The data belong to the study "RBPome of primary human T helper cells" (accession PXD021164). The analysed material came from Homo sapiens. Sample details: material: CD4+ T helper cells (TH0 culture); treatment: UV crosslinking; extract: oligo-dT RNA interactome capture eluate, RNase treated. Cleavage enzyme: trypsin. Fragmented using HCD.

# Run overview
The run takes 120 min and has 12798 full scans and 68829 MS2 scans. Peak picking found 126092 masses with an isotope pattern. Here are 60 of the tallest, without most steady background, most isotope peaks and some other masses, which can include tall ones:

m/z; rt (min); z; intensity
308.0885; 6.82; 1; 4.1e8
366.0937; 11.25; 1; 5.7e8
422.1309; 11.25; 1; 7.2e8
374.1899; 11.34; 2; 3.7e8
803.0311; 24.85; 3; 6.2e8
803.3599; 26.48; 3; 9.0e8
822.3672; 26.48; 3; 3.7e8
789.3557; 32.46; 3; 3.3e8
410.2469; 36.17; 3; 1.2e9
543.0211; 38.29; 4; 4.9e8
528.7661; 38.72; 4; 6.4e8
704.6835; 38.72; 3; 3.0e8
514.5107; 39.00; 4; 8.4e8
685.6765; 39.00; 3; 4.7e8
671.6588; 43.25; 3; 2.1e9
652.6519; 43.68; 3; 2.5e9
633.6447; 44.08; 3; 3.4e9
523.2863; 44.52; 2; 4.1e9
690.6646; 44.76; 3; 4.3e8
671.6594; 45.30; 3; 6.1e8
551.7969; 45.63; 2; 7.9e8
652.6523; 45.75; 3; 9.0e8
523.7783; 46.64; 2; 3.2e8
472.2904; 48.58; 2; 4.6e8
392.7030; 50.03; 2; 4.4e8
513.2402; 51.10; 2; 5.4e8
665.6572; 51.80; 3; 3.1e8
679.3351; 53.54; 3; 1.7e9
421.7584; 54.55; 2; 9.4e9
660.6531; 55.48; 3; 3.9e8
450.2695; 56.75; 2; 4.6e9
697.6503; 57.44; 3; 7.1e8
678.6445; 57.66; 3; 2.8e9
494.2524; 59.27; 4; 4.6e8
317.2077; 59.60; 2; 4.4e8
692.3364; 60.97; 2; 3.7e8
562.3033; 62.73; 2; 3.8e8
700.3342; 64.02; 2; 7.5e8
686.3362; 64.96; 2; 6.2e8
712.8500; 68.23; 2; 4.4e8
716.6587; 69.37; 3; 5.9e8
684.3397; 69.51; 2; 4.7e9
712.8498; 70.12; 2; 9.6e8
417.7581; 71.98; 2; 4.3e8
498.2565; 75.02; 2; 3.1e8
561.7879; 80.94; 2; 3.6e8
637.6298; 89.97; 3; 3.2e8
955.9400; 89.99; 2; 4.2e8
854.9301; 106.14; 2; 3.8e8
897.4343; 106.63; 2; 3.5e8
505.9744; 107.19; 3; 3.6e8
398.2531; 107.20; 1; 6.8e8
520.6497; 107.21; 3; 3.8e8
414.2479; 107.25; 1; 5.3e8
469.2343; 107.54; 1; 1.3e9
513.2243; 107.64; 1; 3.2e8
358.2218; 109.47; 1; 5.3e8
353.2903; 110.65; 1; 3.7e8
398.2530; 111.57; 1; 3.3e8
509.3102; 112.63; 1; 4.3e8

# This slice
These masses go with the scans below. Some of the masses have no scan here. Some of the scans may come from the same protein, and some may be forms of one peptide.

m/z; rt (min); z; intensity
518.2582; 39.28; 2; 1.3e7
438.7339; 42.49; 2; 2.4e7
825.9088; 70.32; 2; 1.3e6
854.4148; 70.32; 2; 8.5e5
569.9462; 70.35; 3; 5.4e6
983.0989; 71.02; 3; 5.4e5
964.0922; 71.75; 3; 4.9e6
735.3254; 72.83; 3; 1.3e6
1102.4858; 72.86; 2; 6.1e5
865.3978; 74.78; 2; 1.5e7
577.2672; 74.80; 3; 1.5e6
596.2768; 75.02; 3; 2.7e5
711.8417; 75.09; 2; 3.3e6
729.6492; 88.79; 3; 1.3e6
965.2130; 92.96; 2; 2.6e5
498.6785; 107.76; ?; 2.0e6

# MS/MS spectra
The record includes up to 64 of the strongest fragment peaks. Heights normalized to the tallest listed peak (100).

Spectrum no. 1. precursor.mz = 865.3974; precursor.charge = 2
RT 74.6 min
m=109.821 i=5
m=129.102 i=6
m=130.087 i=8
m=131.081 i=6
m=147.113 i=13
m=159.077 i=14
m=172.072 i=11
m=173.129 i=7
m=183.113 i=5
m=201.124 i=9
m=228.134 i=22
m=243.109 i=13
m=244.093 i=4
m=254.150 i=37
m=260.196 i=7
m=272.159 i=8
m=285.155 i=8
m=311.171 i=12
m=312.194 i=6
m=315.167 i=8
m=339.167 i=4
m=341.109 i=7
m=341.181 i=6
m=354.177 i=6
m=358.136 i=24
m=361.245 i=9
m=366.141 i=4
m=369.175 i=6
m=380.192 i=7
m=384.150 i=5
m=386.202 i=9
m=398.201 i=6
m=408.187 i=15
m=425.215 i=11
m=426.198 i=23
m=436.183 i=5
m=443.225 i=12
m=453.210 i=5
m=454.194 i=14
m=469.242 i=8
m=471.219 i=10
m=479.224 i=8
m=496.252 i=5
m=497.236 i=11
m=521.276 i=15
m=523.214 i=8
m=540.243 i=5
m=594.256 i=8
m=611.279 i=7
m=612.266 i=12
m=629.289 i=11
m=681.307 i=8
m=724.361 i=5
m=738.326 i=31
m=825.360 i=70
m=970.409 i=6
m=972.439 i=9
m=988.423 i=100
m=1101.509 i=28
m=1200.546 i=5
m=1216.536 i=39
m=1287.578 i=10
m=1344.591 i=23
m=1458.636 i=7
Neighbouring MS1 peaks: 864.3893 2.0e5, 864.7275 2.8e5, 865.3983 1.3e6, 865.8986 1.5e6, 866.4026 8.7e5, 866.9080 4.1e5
Best candidate: ASLNGADIYSGC(+57.02)C(+57.02)TLK
Certainty: 0.99
From: Heterogeneous nuclear ribonucleoprotein L (HNRNPL, P14866)
Peak labels:
y1-H2O	129.102
y1-NH3	130.087
a2	131.081
y1	147.113
b2	159.077
int NG	172.072
int SL-CO	173.129
int SL-H2O	183.113
int SL	201.124
int LN	228.134
int NGA	243.109
int GAD	244.093
b3-H2O	254.150
y2	260.196
b3	272.159
int LNG	285.155
int SLN	315.167
int NGAD	358.136
y3	361.245
b4-NH3	369.175
b4	386.202
b5-H2O	425.215
b5-NH3	426.198
b5	443.225
b6-H2O	496.252
b6-NH3	497.236
y4	521.276
b7-H2O	611.279
b7-NH3	612.266
b7	629.289
y5	681.307
b8-H2O	724.361
y6	738.326
y7	825.360
y8-H2O	970.409
y8	988.423
y9	1101.509
y10	1216.536
y11	1287.578
y12	1344.591
y13	1458.636

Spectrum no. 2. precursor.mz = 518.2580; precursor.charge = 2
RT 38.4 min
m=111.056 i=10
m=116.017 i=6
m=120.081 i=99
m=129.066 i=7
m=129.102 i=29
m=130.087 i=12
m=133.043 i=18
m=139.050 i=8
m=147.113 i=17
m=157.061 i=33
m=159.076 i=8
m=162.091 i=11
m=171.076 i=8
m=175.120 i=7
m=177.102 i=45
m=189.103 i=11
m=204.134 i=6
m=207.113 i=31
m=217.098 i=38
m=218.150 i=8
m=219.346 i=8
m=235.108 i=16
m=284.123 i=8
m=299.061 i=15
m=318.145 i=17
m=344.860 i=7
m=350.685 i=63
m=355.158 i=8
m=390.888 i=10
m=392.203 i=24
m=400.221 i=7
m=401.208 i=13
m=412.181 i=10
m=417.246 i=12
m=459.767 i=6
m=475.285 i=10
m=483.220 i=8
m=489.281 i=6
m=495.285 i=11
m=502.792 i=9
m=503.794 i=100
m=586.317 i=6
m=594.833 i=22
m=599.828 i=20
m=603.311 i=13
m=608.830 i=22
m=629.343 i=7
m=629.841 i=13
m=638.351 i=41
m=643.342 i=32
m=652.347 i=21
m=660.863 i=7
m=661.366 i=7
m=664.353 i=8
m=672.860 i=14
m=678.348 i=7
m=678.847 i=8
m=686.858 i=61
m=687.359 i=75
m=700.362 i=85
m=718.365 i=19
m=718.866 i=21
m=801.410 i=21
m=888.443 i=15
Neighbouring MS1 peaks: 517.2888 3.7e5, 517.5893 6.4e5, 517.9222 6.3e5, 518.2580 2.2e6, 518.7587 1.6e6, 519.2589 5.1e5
Best candidate: FSTPE(+57.02)QAAK
Certainty: 0.90
From: Heterogeneous nuclear ribonucleoprotein L (HNRNPL, P14866)
Peak labels:
imm(F)	120.081
y1-H2O	129.102
y1-NH3	130.087
y1	147.113
a2	207.113
b2-H2O	217.098
y2	218.150
b2	235.108
b3-H2O	318.145
y6++	350.685
y7-H2O++	392.203
y4-NH3	400.221
y7++	401.208
int PE(+57.02)Q	412.181
y4	417.246
int PE(+57.02)QA	483.220
y5	603.311
y6	700.362
y7	801.410
y8	888.443

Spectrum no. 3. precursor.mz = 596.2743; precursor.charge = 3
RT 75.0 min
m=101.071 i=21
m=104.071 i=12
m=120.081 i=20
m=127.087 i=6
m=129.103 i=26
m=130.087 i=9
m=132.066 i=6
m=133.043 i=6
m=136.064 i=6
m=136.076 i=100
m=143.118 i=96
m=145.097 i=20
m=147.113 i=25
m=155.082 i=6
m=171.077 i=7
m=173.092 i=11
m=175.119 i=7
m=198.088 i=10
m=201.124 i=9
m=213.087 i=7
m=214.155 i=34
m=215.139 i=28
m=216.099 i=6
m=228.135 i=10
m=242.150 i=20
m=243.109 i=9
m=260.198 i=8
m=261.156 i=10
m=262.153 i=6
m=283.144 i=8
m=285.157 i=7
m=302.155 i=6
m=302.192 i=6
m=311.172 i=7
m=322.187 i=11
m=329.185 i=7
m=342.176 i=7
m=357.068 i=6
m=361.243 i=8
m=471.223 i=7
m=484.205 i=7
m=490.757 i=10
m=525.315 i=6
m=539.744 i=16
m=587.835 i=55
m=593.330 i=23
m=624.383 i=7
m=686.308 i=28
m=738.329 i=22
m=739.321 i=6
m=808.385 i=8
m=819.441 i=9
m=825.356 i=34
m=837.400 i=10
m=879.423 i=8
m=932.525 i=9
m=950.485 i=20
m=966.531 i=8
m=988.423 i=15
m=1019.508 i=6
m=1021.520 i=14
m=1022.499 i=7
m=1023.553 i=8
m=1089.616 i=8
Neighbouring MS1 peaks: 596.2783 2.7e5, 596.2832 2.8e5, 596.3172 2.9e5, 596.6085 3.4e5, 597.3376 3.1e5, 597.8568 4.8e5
Against scan 1, this peptide measures about 57.02 Da heavier. The peaks in common include that scan's y1, y2, y3, y6, y7 and y8. Shifted by that mass: that scan's b2 to 216.099, b3 to 329.185, b7 to 686.308.
Best candidate: (+57.02)-ASLNGADIYSGC(+57.02)C(+57.02)TLK
Certainty: 0.70
From: Heterogeneous nuclear ribonucleoprotein L (HNRNPL, P14866), if the peptide is right
Peak labels:
a1	101.071
y1-H2O	129.103
y1-NH3	130.087
imm(C(cam))	133.043
imm(Y)	136.076
y1	147.113
b2-H2O	198.088
b2	216.099
int NGA	243.109
y2	260.198
int LNG	285.157
b3-H2O	311.172
b3	329.185
y3	361.243
b7	686.308
y6	738.329
y7	825.356
y8	988.423

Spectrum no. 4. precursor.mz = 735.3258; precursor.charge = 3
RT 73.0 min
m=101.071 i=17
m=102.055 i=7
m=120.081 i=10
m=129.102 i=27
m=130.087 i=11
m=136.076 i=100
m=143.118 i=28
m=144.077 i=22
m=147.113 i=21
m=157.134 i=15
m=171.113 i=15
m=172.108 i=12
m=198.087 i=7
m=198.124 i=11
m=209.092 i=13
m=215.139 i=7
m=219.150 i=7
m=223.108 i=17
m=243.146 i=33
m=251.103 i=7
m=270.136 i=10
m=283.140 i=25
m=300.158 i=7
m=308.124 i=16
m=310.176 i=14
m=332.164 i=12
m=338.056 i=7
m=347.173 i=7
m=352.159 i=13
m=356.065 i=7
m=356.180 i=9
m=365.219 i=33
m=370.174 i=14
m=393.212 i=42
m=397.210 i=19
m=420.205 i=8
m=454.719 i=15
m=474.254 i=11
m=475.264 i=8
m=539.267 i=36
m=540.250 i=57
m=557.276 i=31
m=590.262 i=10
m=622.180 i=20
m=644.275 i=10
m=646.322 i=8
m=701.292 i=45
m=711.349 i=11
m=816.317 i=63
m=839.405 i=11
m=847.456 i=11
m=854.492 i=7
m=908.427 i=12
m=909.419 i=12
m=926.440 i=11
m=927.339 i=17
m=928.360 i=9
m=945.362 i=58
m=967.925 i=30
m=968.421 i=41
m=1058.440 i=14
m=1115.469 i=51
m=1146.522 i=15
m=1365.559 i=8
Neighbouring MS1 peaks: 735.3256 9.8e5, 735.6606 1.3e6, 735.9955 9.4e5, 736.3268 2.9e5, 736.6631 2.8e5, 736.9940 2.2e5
Best candidate: QPAIM(+15.99)PGQSYGLEDGSC(+57.02)SYK
Certainty: 0.99
From: Heterogeneous nuclear ribonucleoprotein L (HNRNPL, P14866)
Peak labels:
a1	101.071
imm(E)	102.055
y1-H2O	129.102
y1-NH3	130.087
imm(Y)	136.076
int GL-CO	143.118
y1	147.113
int GL	171.113
a2	198.124
b2-NH3	209.092
int SY-CO	223.108
int SY	251.103
int PGQ	283.140
int GLE	300.158
int SYG	308.124
y2	310.176
int AIM(+15.99)	332.164
int PGQS	370.174
b4-NH3	393.212
y3	397.210
b5-H2O	539.267
b5-NH3	540.250
b5	557.276
y5	644.275
y6	701.292
b7	711.349
y7	816.317
b8	839.405
b9-H2O	908.427
b9-NH3	909.419
b9	926.440
y8-H2O	927.339
y8	945.362
y9	1058.440
y10	1115.469
b11	1146.522
y12	1365.559

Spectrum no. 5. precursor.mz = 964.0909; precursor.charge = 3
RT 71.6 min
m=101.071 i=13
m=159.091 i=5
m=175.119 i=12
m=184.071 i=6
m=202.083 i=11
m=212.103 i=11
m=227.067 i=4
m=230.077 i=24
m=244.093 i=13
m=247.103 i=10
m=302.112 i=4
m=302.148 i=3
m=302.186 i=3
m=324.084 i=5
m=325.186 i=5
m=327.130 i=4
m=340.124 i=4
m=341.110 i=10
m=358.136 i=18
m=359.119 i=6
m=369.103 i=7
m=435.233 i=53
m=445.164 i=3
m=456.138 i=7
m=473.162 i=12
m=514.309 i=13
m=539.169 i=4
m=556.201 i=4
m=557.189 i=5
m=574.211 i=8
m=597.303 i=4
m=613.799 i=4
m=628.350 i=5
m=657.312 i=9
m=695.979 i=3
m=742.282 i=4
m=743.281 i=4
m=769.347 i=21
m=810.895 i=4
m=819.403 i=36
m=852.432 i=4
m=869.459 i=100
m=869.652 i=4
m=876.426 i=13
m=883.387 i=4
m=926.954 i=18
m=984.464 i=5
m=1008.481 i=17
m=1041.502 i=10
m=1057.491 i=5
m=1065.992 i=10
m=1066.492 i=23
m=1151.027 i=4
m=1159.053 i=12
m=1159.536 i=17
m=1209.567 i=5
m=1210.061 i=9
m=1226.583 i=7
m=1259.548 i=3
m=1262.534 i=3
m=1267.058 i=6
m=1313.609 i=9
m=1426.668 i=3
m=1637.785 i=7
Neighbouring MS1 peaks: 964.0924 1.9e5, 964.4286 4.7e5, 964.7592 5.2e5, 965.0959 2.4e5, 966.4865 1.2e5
Best candidate: NDQDTWDYTNPNLSGQGDPGSNPNKR
Certainty: 0.99
From: Heterogeneous nuclear ribonucleoprotein L (HNRNPL, P14866)
Peak labels:
imm(Q)	101.071
imm(W)	159.091
y1	175.119
a2	202.083
int NP	212.103
b2	230.077
int DQ	244.093
int WD	302.112
int PNL	325.186
int GDPG	327.130
b3-H2O	340.124
b3-NH3	341.110
b3	358.136
int DQD	359.119
y8++	435.233
a4	445.164
b4-NH3	456.138
b4	473.162
y4	514.309
b5-H2O	556.201
b5-NH3	557.189
b5	574.211
y12++	613.799
y5	628.350
y13++	657.312
b6-H2O	742.282
y16-NH3++	810.895
y16++	819.403
y8-NH3	852.432
y8	869.459
y17++	876.426
y18++	926.954
y19++	1008.481
y10	1041.502
y20-NH3++	1057.491
y20++	1065.992
y20++ iso1	1066.492
y22++	1209.567
y22++ iso1	1210.061
y12	1226.583
y23++	1267.058
y13	1313.609
y16	1637.785

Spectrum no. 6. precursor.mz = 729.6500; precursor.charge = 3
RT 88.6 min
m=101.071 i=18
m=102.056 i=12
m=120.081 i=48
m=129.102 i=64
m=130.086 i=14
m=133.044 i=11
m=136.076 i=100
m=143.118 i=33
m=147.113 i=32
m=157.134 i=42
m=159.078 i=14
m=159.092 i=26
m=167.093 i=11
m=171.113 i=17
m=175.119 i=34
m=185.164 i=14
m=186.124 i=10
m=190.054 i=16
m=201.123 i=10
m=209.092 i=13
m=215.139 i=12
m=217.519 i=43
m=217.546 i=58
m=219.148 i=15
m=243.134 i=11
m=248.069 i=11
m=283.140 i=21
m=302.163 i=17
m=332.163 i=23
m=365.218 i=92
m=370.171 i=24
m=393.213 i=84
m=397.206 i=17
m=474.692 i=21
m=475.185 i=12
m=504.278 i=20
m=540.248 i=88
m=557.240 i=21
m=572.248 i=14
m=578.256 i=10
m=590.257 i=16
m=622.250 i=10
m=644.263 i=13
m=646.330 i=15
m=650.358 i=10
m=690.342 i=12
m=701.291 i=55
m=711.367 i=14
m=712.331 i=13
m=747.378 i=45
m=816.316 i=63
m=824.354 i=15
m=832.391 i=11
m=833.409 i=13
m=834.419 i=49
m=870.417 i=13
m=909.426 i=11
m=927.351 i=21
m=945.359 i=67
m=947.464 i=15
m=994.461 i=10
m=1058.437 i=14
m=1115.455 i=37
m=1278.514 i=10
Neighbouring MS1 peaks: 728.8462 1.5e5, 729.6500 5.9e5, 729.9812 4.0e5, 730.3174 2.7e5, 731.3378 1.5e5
Against scan 4, the neutral mass is about 17.03 Da lighter. Shared peaks include that scan's y1, y3, y5, y6, y7, y8, y9 and y10. Moved by the same mass: that scan's b5 to 540.248, b9 to 909.426.
Best candidate: (-17.03)-QPAIM(+15.99)PGQSYGLEDGSC(+57.02)SYK
Certainty: 0.99
From: Heterogeneous nuclear ribonucleoprotein L (HNRNPL, P14866)
Peak labels:
imm(Q)	101.071
imm(E)	102.056
y1-H2O	129.102
y1-NH3	130.086
imm(C(cam))	133.044
imm(Y)	136.076
y1	147.113
b2	209.092
int PGQ	283.140
int AIM(+15.99)	332.163
a4	365.218
int PGQS	370.171
b4	393.213
y3	397.206
b5	540.248
y4	557.240
int PGQSYG	590.257
y5	644.263
y6	701.291
y7	816.316
y15++	824.354
b9	909.426
y8-H2O	927.351
y8	945.359
y9	1058.437
y10	1115.455
y11	1278.514

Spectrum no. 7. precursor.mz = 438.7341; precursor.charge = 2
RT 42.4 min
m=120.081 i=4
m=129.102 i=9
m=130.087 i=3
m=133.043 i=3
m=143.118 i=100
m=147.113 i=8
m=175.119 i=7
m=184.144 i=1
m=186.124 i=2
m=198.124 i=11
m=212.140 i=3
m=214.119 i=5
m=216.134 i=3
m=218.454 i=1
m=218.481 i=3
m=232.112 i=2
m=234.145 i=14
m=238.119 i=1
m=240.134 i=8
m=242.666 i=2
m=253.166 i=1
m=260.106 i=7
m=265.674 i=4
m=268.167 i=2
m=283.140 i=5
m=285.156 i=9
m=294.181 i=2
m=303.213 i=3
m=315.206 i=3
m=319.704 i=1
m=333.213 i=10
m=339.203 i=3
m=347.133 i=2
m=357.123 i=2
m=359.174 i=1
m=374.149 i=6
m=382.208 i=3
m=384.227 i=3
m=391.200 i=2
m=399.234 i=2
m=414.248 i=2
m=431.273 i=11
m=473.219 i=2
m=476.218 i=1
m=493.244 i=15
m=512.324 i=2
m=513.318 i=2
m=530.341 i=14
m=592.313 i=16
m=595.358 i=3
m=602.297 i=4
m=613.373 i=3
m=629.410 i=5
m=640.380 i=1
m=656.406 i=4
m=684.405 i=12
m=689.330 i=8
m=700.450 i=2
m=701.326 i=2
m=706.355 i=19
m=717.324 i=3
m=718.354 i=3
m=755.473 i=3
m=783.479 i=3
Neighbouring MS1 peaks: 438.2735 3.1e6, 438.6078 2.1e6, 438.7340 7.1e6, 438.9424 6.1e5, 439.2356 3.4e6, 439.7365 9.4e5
Best candidate: (+57.02)-LNVC(+57.02)VSK
Certainty: 0.90
From: Heterogeneous nuclear ribonucleoprotein L (HNRNPL, P14866) (or a close relative)
Peak labels:
y1-H2O	129.102
y1-NH3	130.087
imm(C(cam))	133.043
a1	143.118
y1	147.113
int NV-CO	186.124
int NV	214.119
y2-H2O	216.134
int VC(+57.02)-CO	232.112
y2	234.145
y4-H2O++	238.119
int VC(+57.02)	260.106
b2	285.156
y3-H2O	315.206
y3	333.213
int VC(+57.02)V	359.174
int NVC(+57.02)	374.149
b3	384.227
int NVC(+57.02)V	473.219
y4-NH3	476.218
y4	493.244
y5	592.313
y6-NH3	689.330
y6	706.355

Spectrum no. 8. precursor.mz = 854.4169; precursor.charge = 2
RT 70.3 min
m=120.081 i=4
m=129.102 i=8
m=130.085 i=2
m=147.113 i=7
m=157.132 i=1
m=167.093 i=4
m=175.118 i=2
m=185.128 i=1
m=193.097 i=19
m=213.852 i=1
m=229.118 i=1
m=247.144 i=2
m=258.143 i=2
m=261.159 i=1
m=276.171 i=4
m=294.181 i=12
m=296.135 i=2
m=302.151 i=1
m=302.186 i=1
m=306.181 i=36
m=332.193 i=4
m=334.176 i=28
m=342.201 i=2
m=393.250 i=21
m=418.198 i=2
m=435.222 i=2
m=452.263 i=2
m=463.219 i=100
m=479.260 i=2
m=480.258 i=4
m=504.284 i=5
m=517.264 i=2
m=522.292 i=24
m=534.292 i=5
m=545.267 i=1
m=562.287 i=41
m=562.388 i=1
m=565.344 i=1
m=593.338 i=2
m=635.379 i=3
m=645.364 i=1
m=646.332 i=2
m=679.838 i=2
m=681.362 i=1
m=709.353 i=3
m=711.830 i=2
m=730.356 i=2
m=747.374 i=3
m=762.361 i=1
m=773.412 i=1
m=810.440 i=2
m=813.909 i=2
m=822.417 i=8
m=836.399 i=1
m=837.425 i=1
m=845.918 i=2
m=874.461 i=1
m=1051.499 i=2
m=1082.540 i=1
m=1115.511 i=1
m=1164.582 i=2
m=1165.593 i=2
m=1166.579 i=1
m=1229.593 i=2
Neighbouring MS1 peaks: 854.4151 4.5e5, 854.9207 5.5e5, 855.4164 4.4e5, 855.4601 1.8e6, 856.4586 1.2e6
Best candidate: AITH(+57.02)LNNNFM(+15.99)FGQK
Certainty: 0.40
From: Heterogeneous nuclear ribonucleoprotein L (HNRNPL, P14866), if the peptide is right
Peak labels:
imm(F)	120.081
y1-H2O	129.102
y1-NH3	130.085
y1	147.113
a2	157.132
b2	185.128
y2-NH3	258.143
y3	332.193
a4	452.263
y4	479.260
b4	480.258
a5	565.344
b5	593.338
y11-CH4SO++	679.838
y11++	711.830
y12-CH4SO++	730.356
y12++	762.361
precursor-CH4SO++	822.417
precursor-NH3++	845.918
y9-CH4SO	1051.499
b9	1082.540
y9	1115.511
y10-CH4SO	1164.582
y10-CH4SO iso1	1165.593
b10	1229.593

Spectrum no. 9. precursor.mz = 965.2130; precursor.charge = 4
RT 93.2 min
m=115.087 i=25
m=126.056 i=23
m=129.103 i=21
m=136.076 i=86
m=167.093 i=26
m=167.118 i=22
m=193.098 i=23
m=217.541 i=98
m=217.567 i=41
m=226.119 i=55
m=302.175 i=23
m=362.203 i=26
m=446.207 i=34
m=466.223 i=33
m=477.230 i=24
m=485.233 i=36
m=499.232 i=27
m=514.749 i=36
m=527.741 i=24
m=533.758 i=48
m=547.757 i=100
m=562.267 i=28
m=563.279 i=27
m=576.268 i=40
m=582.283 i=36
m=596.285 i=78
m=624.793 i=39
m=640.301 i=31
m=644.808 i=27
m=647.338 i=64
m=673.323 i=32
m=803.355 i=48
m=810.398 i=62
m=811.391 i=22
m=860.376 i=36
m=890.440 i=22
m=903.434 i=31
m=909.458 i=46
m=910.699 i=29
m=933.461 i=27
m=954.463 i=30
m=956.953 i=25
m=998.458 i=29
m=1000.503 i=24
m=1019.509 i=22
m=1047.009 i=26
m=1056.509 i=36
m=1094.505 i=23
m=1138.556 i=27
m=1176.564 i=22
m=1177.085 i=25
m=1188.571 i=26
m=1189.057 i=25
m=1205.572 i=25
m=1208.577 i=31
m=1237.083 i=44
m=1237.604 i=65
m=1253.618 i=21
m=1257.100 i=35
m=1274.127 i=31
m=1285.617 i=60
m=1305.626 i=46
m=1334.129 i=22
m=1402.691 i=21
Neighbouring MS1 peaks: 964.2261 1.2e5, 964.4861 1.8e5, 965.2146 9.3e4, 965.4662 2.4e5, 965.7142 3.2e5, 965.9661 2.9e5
Best candidate: not identified

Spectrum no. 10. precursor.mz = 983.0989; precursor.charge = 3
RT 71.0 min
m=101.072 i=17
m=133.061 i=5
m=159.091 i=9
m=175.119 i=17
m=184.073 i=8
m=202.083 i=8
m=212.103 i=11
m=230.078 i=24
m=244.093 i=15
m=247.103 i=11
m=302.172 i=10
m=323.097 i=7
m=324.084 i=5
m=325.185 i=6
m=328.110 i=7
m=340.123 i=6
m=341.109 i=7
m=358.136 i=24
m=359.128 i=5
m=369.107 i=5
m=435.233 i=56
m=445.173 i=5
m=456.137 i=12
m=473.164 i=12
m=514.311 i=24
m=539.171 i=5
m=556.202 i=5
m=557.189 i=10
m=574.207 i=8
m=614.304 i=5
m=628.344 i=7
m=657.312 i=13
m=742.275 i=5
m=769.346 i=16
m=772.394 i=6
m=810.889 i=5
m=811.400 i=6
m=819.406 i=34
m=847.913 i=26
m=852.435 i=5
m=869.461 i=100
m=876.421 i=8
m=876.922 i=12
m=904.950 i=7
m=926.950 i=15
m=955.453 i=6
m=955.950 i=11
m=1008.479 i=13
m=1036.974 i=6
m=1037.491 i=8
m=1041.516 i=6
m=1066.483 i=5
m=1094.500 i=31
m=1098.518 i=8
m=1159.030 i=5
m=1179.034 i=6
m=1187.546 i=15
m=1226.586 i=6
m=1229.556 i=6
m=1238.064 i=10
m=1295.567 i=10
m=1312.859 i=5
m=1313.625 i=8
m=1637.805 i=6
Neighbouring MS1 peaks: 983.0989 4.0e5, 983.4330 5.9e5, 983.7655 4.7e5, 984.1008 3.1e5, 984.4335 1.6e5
Relative to scan 5, this peptide measures about 57.02 Da heavier. The peaks in common include that scan's y12, y13, y13++, y16, y16++, y17++, y18++ and y19++. Moved by the same mass, divided by the ion's charge: scan 5's y20++ to 1094.500, y22++ to 1238.064, y23++ to 1295.567.
Best candidate: NDQDTWD(+57.02)YTNPNLSGQGDPGSNPNKR
Certainty: 0.75
From: Heterogeneous nuclear ribonucleoprotein L (HNRNPL, P14866), if the peptide is right
Peak labels:
imm(Q)	101.072
imm(W)	159.091
y1	175.119
a2	202.083
int NP	212.103
b2	230.078
int DQ	244.093
int PNL	325.185
b3-H2O	340.123
b3-NH3	341.109
b3	358.136
y8++	435.233
b4-NH3	456.137
b4	473.164
y4	514.311
b5-H2O	556.202
b5-NH3	557.189
b5	574.207
y5	628.344
y13++	657.312
b6-H2O	742.275
y7	772.394
y16-NH3++	810.889
y16++	819.406
y8-NH3	852.435
y8	869.461
y17++	876.421
y17++ iso1	876.922
y18++	926.950
y19++	1008.479
y10	1041.516
y20++	1094.500
y21-NH3++	1179.034
y21++	1187.546
y12	1226.586
y22-NH3++	1229.556
y22++	1238.064
y23++	1295.567
y13	1313.625
y16	1637.805

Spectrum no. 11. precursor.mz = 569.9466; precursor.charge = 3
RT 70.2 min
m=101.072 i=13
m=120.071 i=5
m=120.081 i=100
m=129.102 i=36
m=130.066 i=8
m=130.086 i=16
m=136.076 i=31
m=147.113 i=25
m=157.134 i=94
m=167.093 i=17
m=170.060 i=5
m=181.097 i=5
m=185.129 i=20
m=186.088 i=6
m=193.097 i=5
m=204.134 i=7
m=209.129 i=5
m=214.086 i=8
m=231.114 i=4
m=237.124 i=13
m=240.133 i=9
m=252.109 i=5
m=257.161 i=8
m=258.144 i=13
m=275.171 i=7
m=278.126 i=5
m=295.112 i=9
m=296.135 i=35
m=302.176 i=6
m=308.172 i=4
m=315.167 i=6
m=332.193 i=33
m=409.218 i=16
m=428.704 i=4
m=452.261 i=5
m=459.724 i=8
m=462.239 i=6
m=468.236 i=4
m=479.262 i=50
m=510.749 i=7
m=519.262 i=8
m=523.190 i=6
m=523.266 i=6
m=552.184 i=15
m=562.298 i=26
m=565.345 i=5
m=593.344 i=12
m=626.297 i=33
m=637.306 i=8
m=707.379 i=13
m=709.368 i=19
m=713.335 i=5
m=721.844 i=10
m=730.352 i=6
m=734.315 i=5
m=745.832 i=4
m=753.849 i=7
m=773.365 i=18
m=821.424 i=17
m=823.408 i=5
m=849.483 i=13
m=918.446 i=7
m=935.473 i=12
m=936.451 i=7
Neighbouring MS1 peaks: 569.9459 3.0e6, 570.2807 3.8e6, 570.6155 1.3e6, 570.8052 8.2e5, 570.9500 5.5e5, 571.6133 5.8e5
Best candidate: AITH(+57.02)LNNNFM(+15.99)FGQK
Certainty: 0.70
From: Heterogeneous nuclear ribonucleoprotein L (HNRNPL, P14866), if the peptide is right
Peak labels:
imm(Q)	101.072
imm(F)	120.081
y1-H2O	129.102
y1-NH3	130.086
y1	147.113
a2	157.134
b2	185.129
int GQ	186.088
y4++	240.133
y2-H2O	257.161
y2-NH3	258.144
y2	275.171
int TH(+57.02)-H2O	278.126
int FM(+15.99)	295.112
int TH(+57.02)	296.135
int H(+57.02)L	308.172
y3-NH3	315.167
y3	332.193
int ITH(+57.02)	409.218
b8-NH3++	459.724
b4-H2O	462.239
b8++	468.236
y4	479.262
int TH(+57.02)LN	523.266
y5-CH4SO	562.298
a5	565.345
b5	593.344
y5	626.297
b6	707.379
y6-CH4SO	709.368
y12-NH3++	753.849
y6	773.365
b7	821.424
y7-CH4SO	823.408
b8-NH3	918.446
b8	935.473

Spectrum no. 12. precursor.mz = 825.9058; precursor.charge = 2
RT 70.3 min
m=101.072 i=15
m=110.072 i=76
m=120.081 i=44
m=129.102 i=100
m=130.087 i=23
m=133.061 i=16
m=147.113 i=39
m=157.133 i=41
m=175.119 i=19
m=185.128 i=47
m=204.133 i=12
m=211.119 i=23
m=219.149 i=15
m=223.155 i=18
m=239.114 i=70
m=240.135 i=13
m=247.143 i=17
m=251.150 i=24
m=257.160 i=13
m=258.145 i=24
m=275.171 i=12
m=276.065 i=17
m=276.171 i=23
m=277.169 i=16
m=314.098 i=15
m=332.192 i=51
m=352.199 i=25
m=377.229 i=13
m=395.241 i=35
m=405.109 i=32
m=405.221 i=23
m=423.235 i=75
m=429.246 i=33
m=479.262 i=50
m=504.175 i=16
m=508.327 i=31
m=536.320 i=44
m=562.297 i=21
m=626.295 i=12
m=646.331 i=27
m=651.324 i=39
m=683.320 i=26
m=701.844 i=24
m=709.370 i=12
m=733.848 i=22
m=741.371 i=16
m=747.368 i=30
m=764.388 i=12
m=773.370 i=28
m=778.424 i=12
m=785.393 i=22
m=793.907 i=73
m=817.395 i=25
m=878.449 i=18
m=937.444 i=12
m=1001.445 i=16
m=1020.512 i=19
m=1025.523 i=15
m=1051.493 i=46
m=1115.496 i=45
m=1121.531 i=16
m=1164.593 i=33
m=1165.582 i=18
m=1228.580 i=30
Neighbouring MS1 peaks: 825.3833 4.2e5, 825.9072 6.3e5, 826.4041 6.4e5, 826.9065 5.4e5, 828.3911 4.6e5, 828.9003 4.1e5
Best candidate: AITHLNNNFM(+15.99)FGQK
Certainty: 0.99
From: Heterogeneous nuclear ribonucleoprotein L (HNRNPL, P14866)
Peak labels:
imm(Q)	101.072
imm(H)	110.072
imm(F)	120.081
y1-H2O	129.102
y1-NH3	130.087
y1	147.113
a2	157.133
b2	185.128
int TH-CO	211.119
int HL-CO	223.155
int TH	239.114
int HL	251.150
y2-H2O	257.160
y2-NH3	258.145
y2	275.171
y3	332.192
int ITH	352.199
a4	395.241
b4-H2O	405.221
b4	423.235
y4	479.262
a5	508.327
b5	536.320
y5-CH4SO	562.297
y5	626.295
y11-CH4SO++	651.324
y11++	683.320
y12-CH4SO++	701.844
y6-CH4SO	709.370
y12++	733.848
y6	773.370
precursor-CH4SO++	793.907
precursor-NH3++	817.395
b8	878.449
y8	1001.445
b9	1025.523
y9-CH4SO	1051.493
y9	1115.496
y10	1228.580

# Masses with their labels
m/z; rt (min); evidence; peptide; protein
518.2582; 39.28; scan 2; FSTPE(+57.02)QAAK; HNRNPL
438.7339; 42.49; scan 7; (+57.02)-LNVC(+57.02)VSK; HNRNPL (or a close relative)
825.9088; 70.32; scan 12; AITHLNNNFM(+15.99)FGQK; HNRNPL
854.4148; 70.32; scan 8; AITH(+57.02)LNNNFM(+15.99)FGQK (only a guess); HNRNPL, if the peptide is right
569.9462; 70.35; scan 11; AITH(+57.02)LNNNFM(+15.99)FGQK (uncertain); HNRNPL, if the peptide is right
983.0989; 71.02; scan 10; NDQDTWD(+57.02)YTNPNLSGQGDPGSNPNKR (uncertain); HNRNPL, if the peptide is right
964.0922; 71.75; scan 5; NDQDTWDYTNPNLSGQGDPGSNPNKR; HNRNPL
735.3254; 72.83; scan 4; QPAIM(+15.99)PGQSYGLEDGSC(+57.02)SYK; HNRNPL
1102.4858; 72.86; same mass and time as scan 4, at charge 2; QPAIM(+15.99)PGQSYGLEDGSC(+57.02)SYK; HNRNPL
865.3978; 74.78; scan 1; ASLNGADIYSGC(+57.02)C(+57.02)TLK; HNRNPL
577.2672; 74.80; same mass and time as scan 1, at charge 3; ASLNGADIYSGC(+57.02)C(+57.02)TLK; HNRNPL
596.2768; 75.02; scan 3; (+57.02)-ASLNGADIYSGC(+57.02)C(+57.02)TLK (uncertain); HNRNPL, if the peptide is right
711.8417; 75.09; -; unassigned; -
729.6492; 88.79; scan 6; (-17.03)-QPAIM(+15.99)PGQSYGLEDGSC(+57.02)SYK; HNRNPL
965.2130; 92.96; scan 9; unassigned; -
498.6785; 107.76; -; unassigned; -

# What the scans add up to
- Scans 1, 2, 4, 5, 6, 7 and 12: 6 peptides of Heterogeneous nuclear ribonucleoprotein L (HNRNPL, P14866). These scans cover residues 249-264, 278-303, 435-475 and 485-493 of its 589 residues. 1 of the peptides could also come from a close relative. Scans 3, 8, 10 and 11 may belong here too.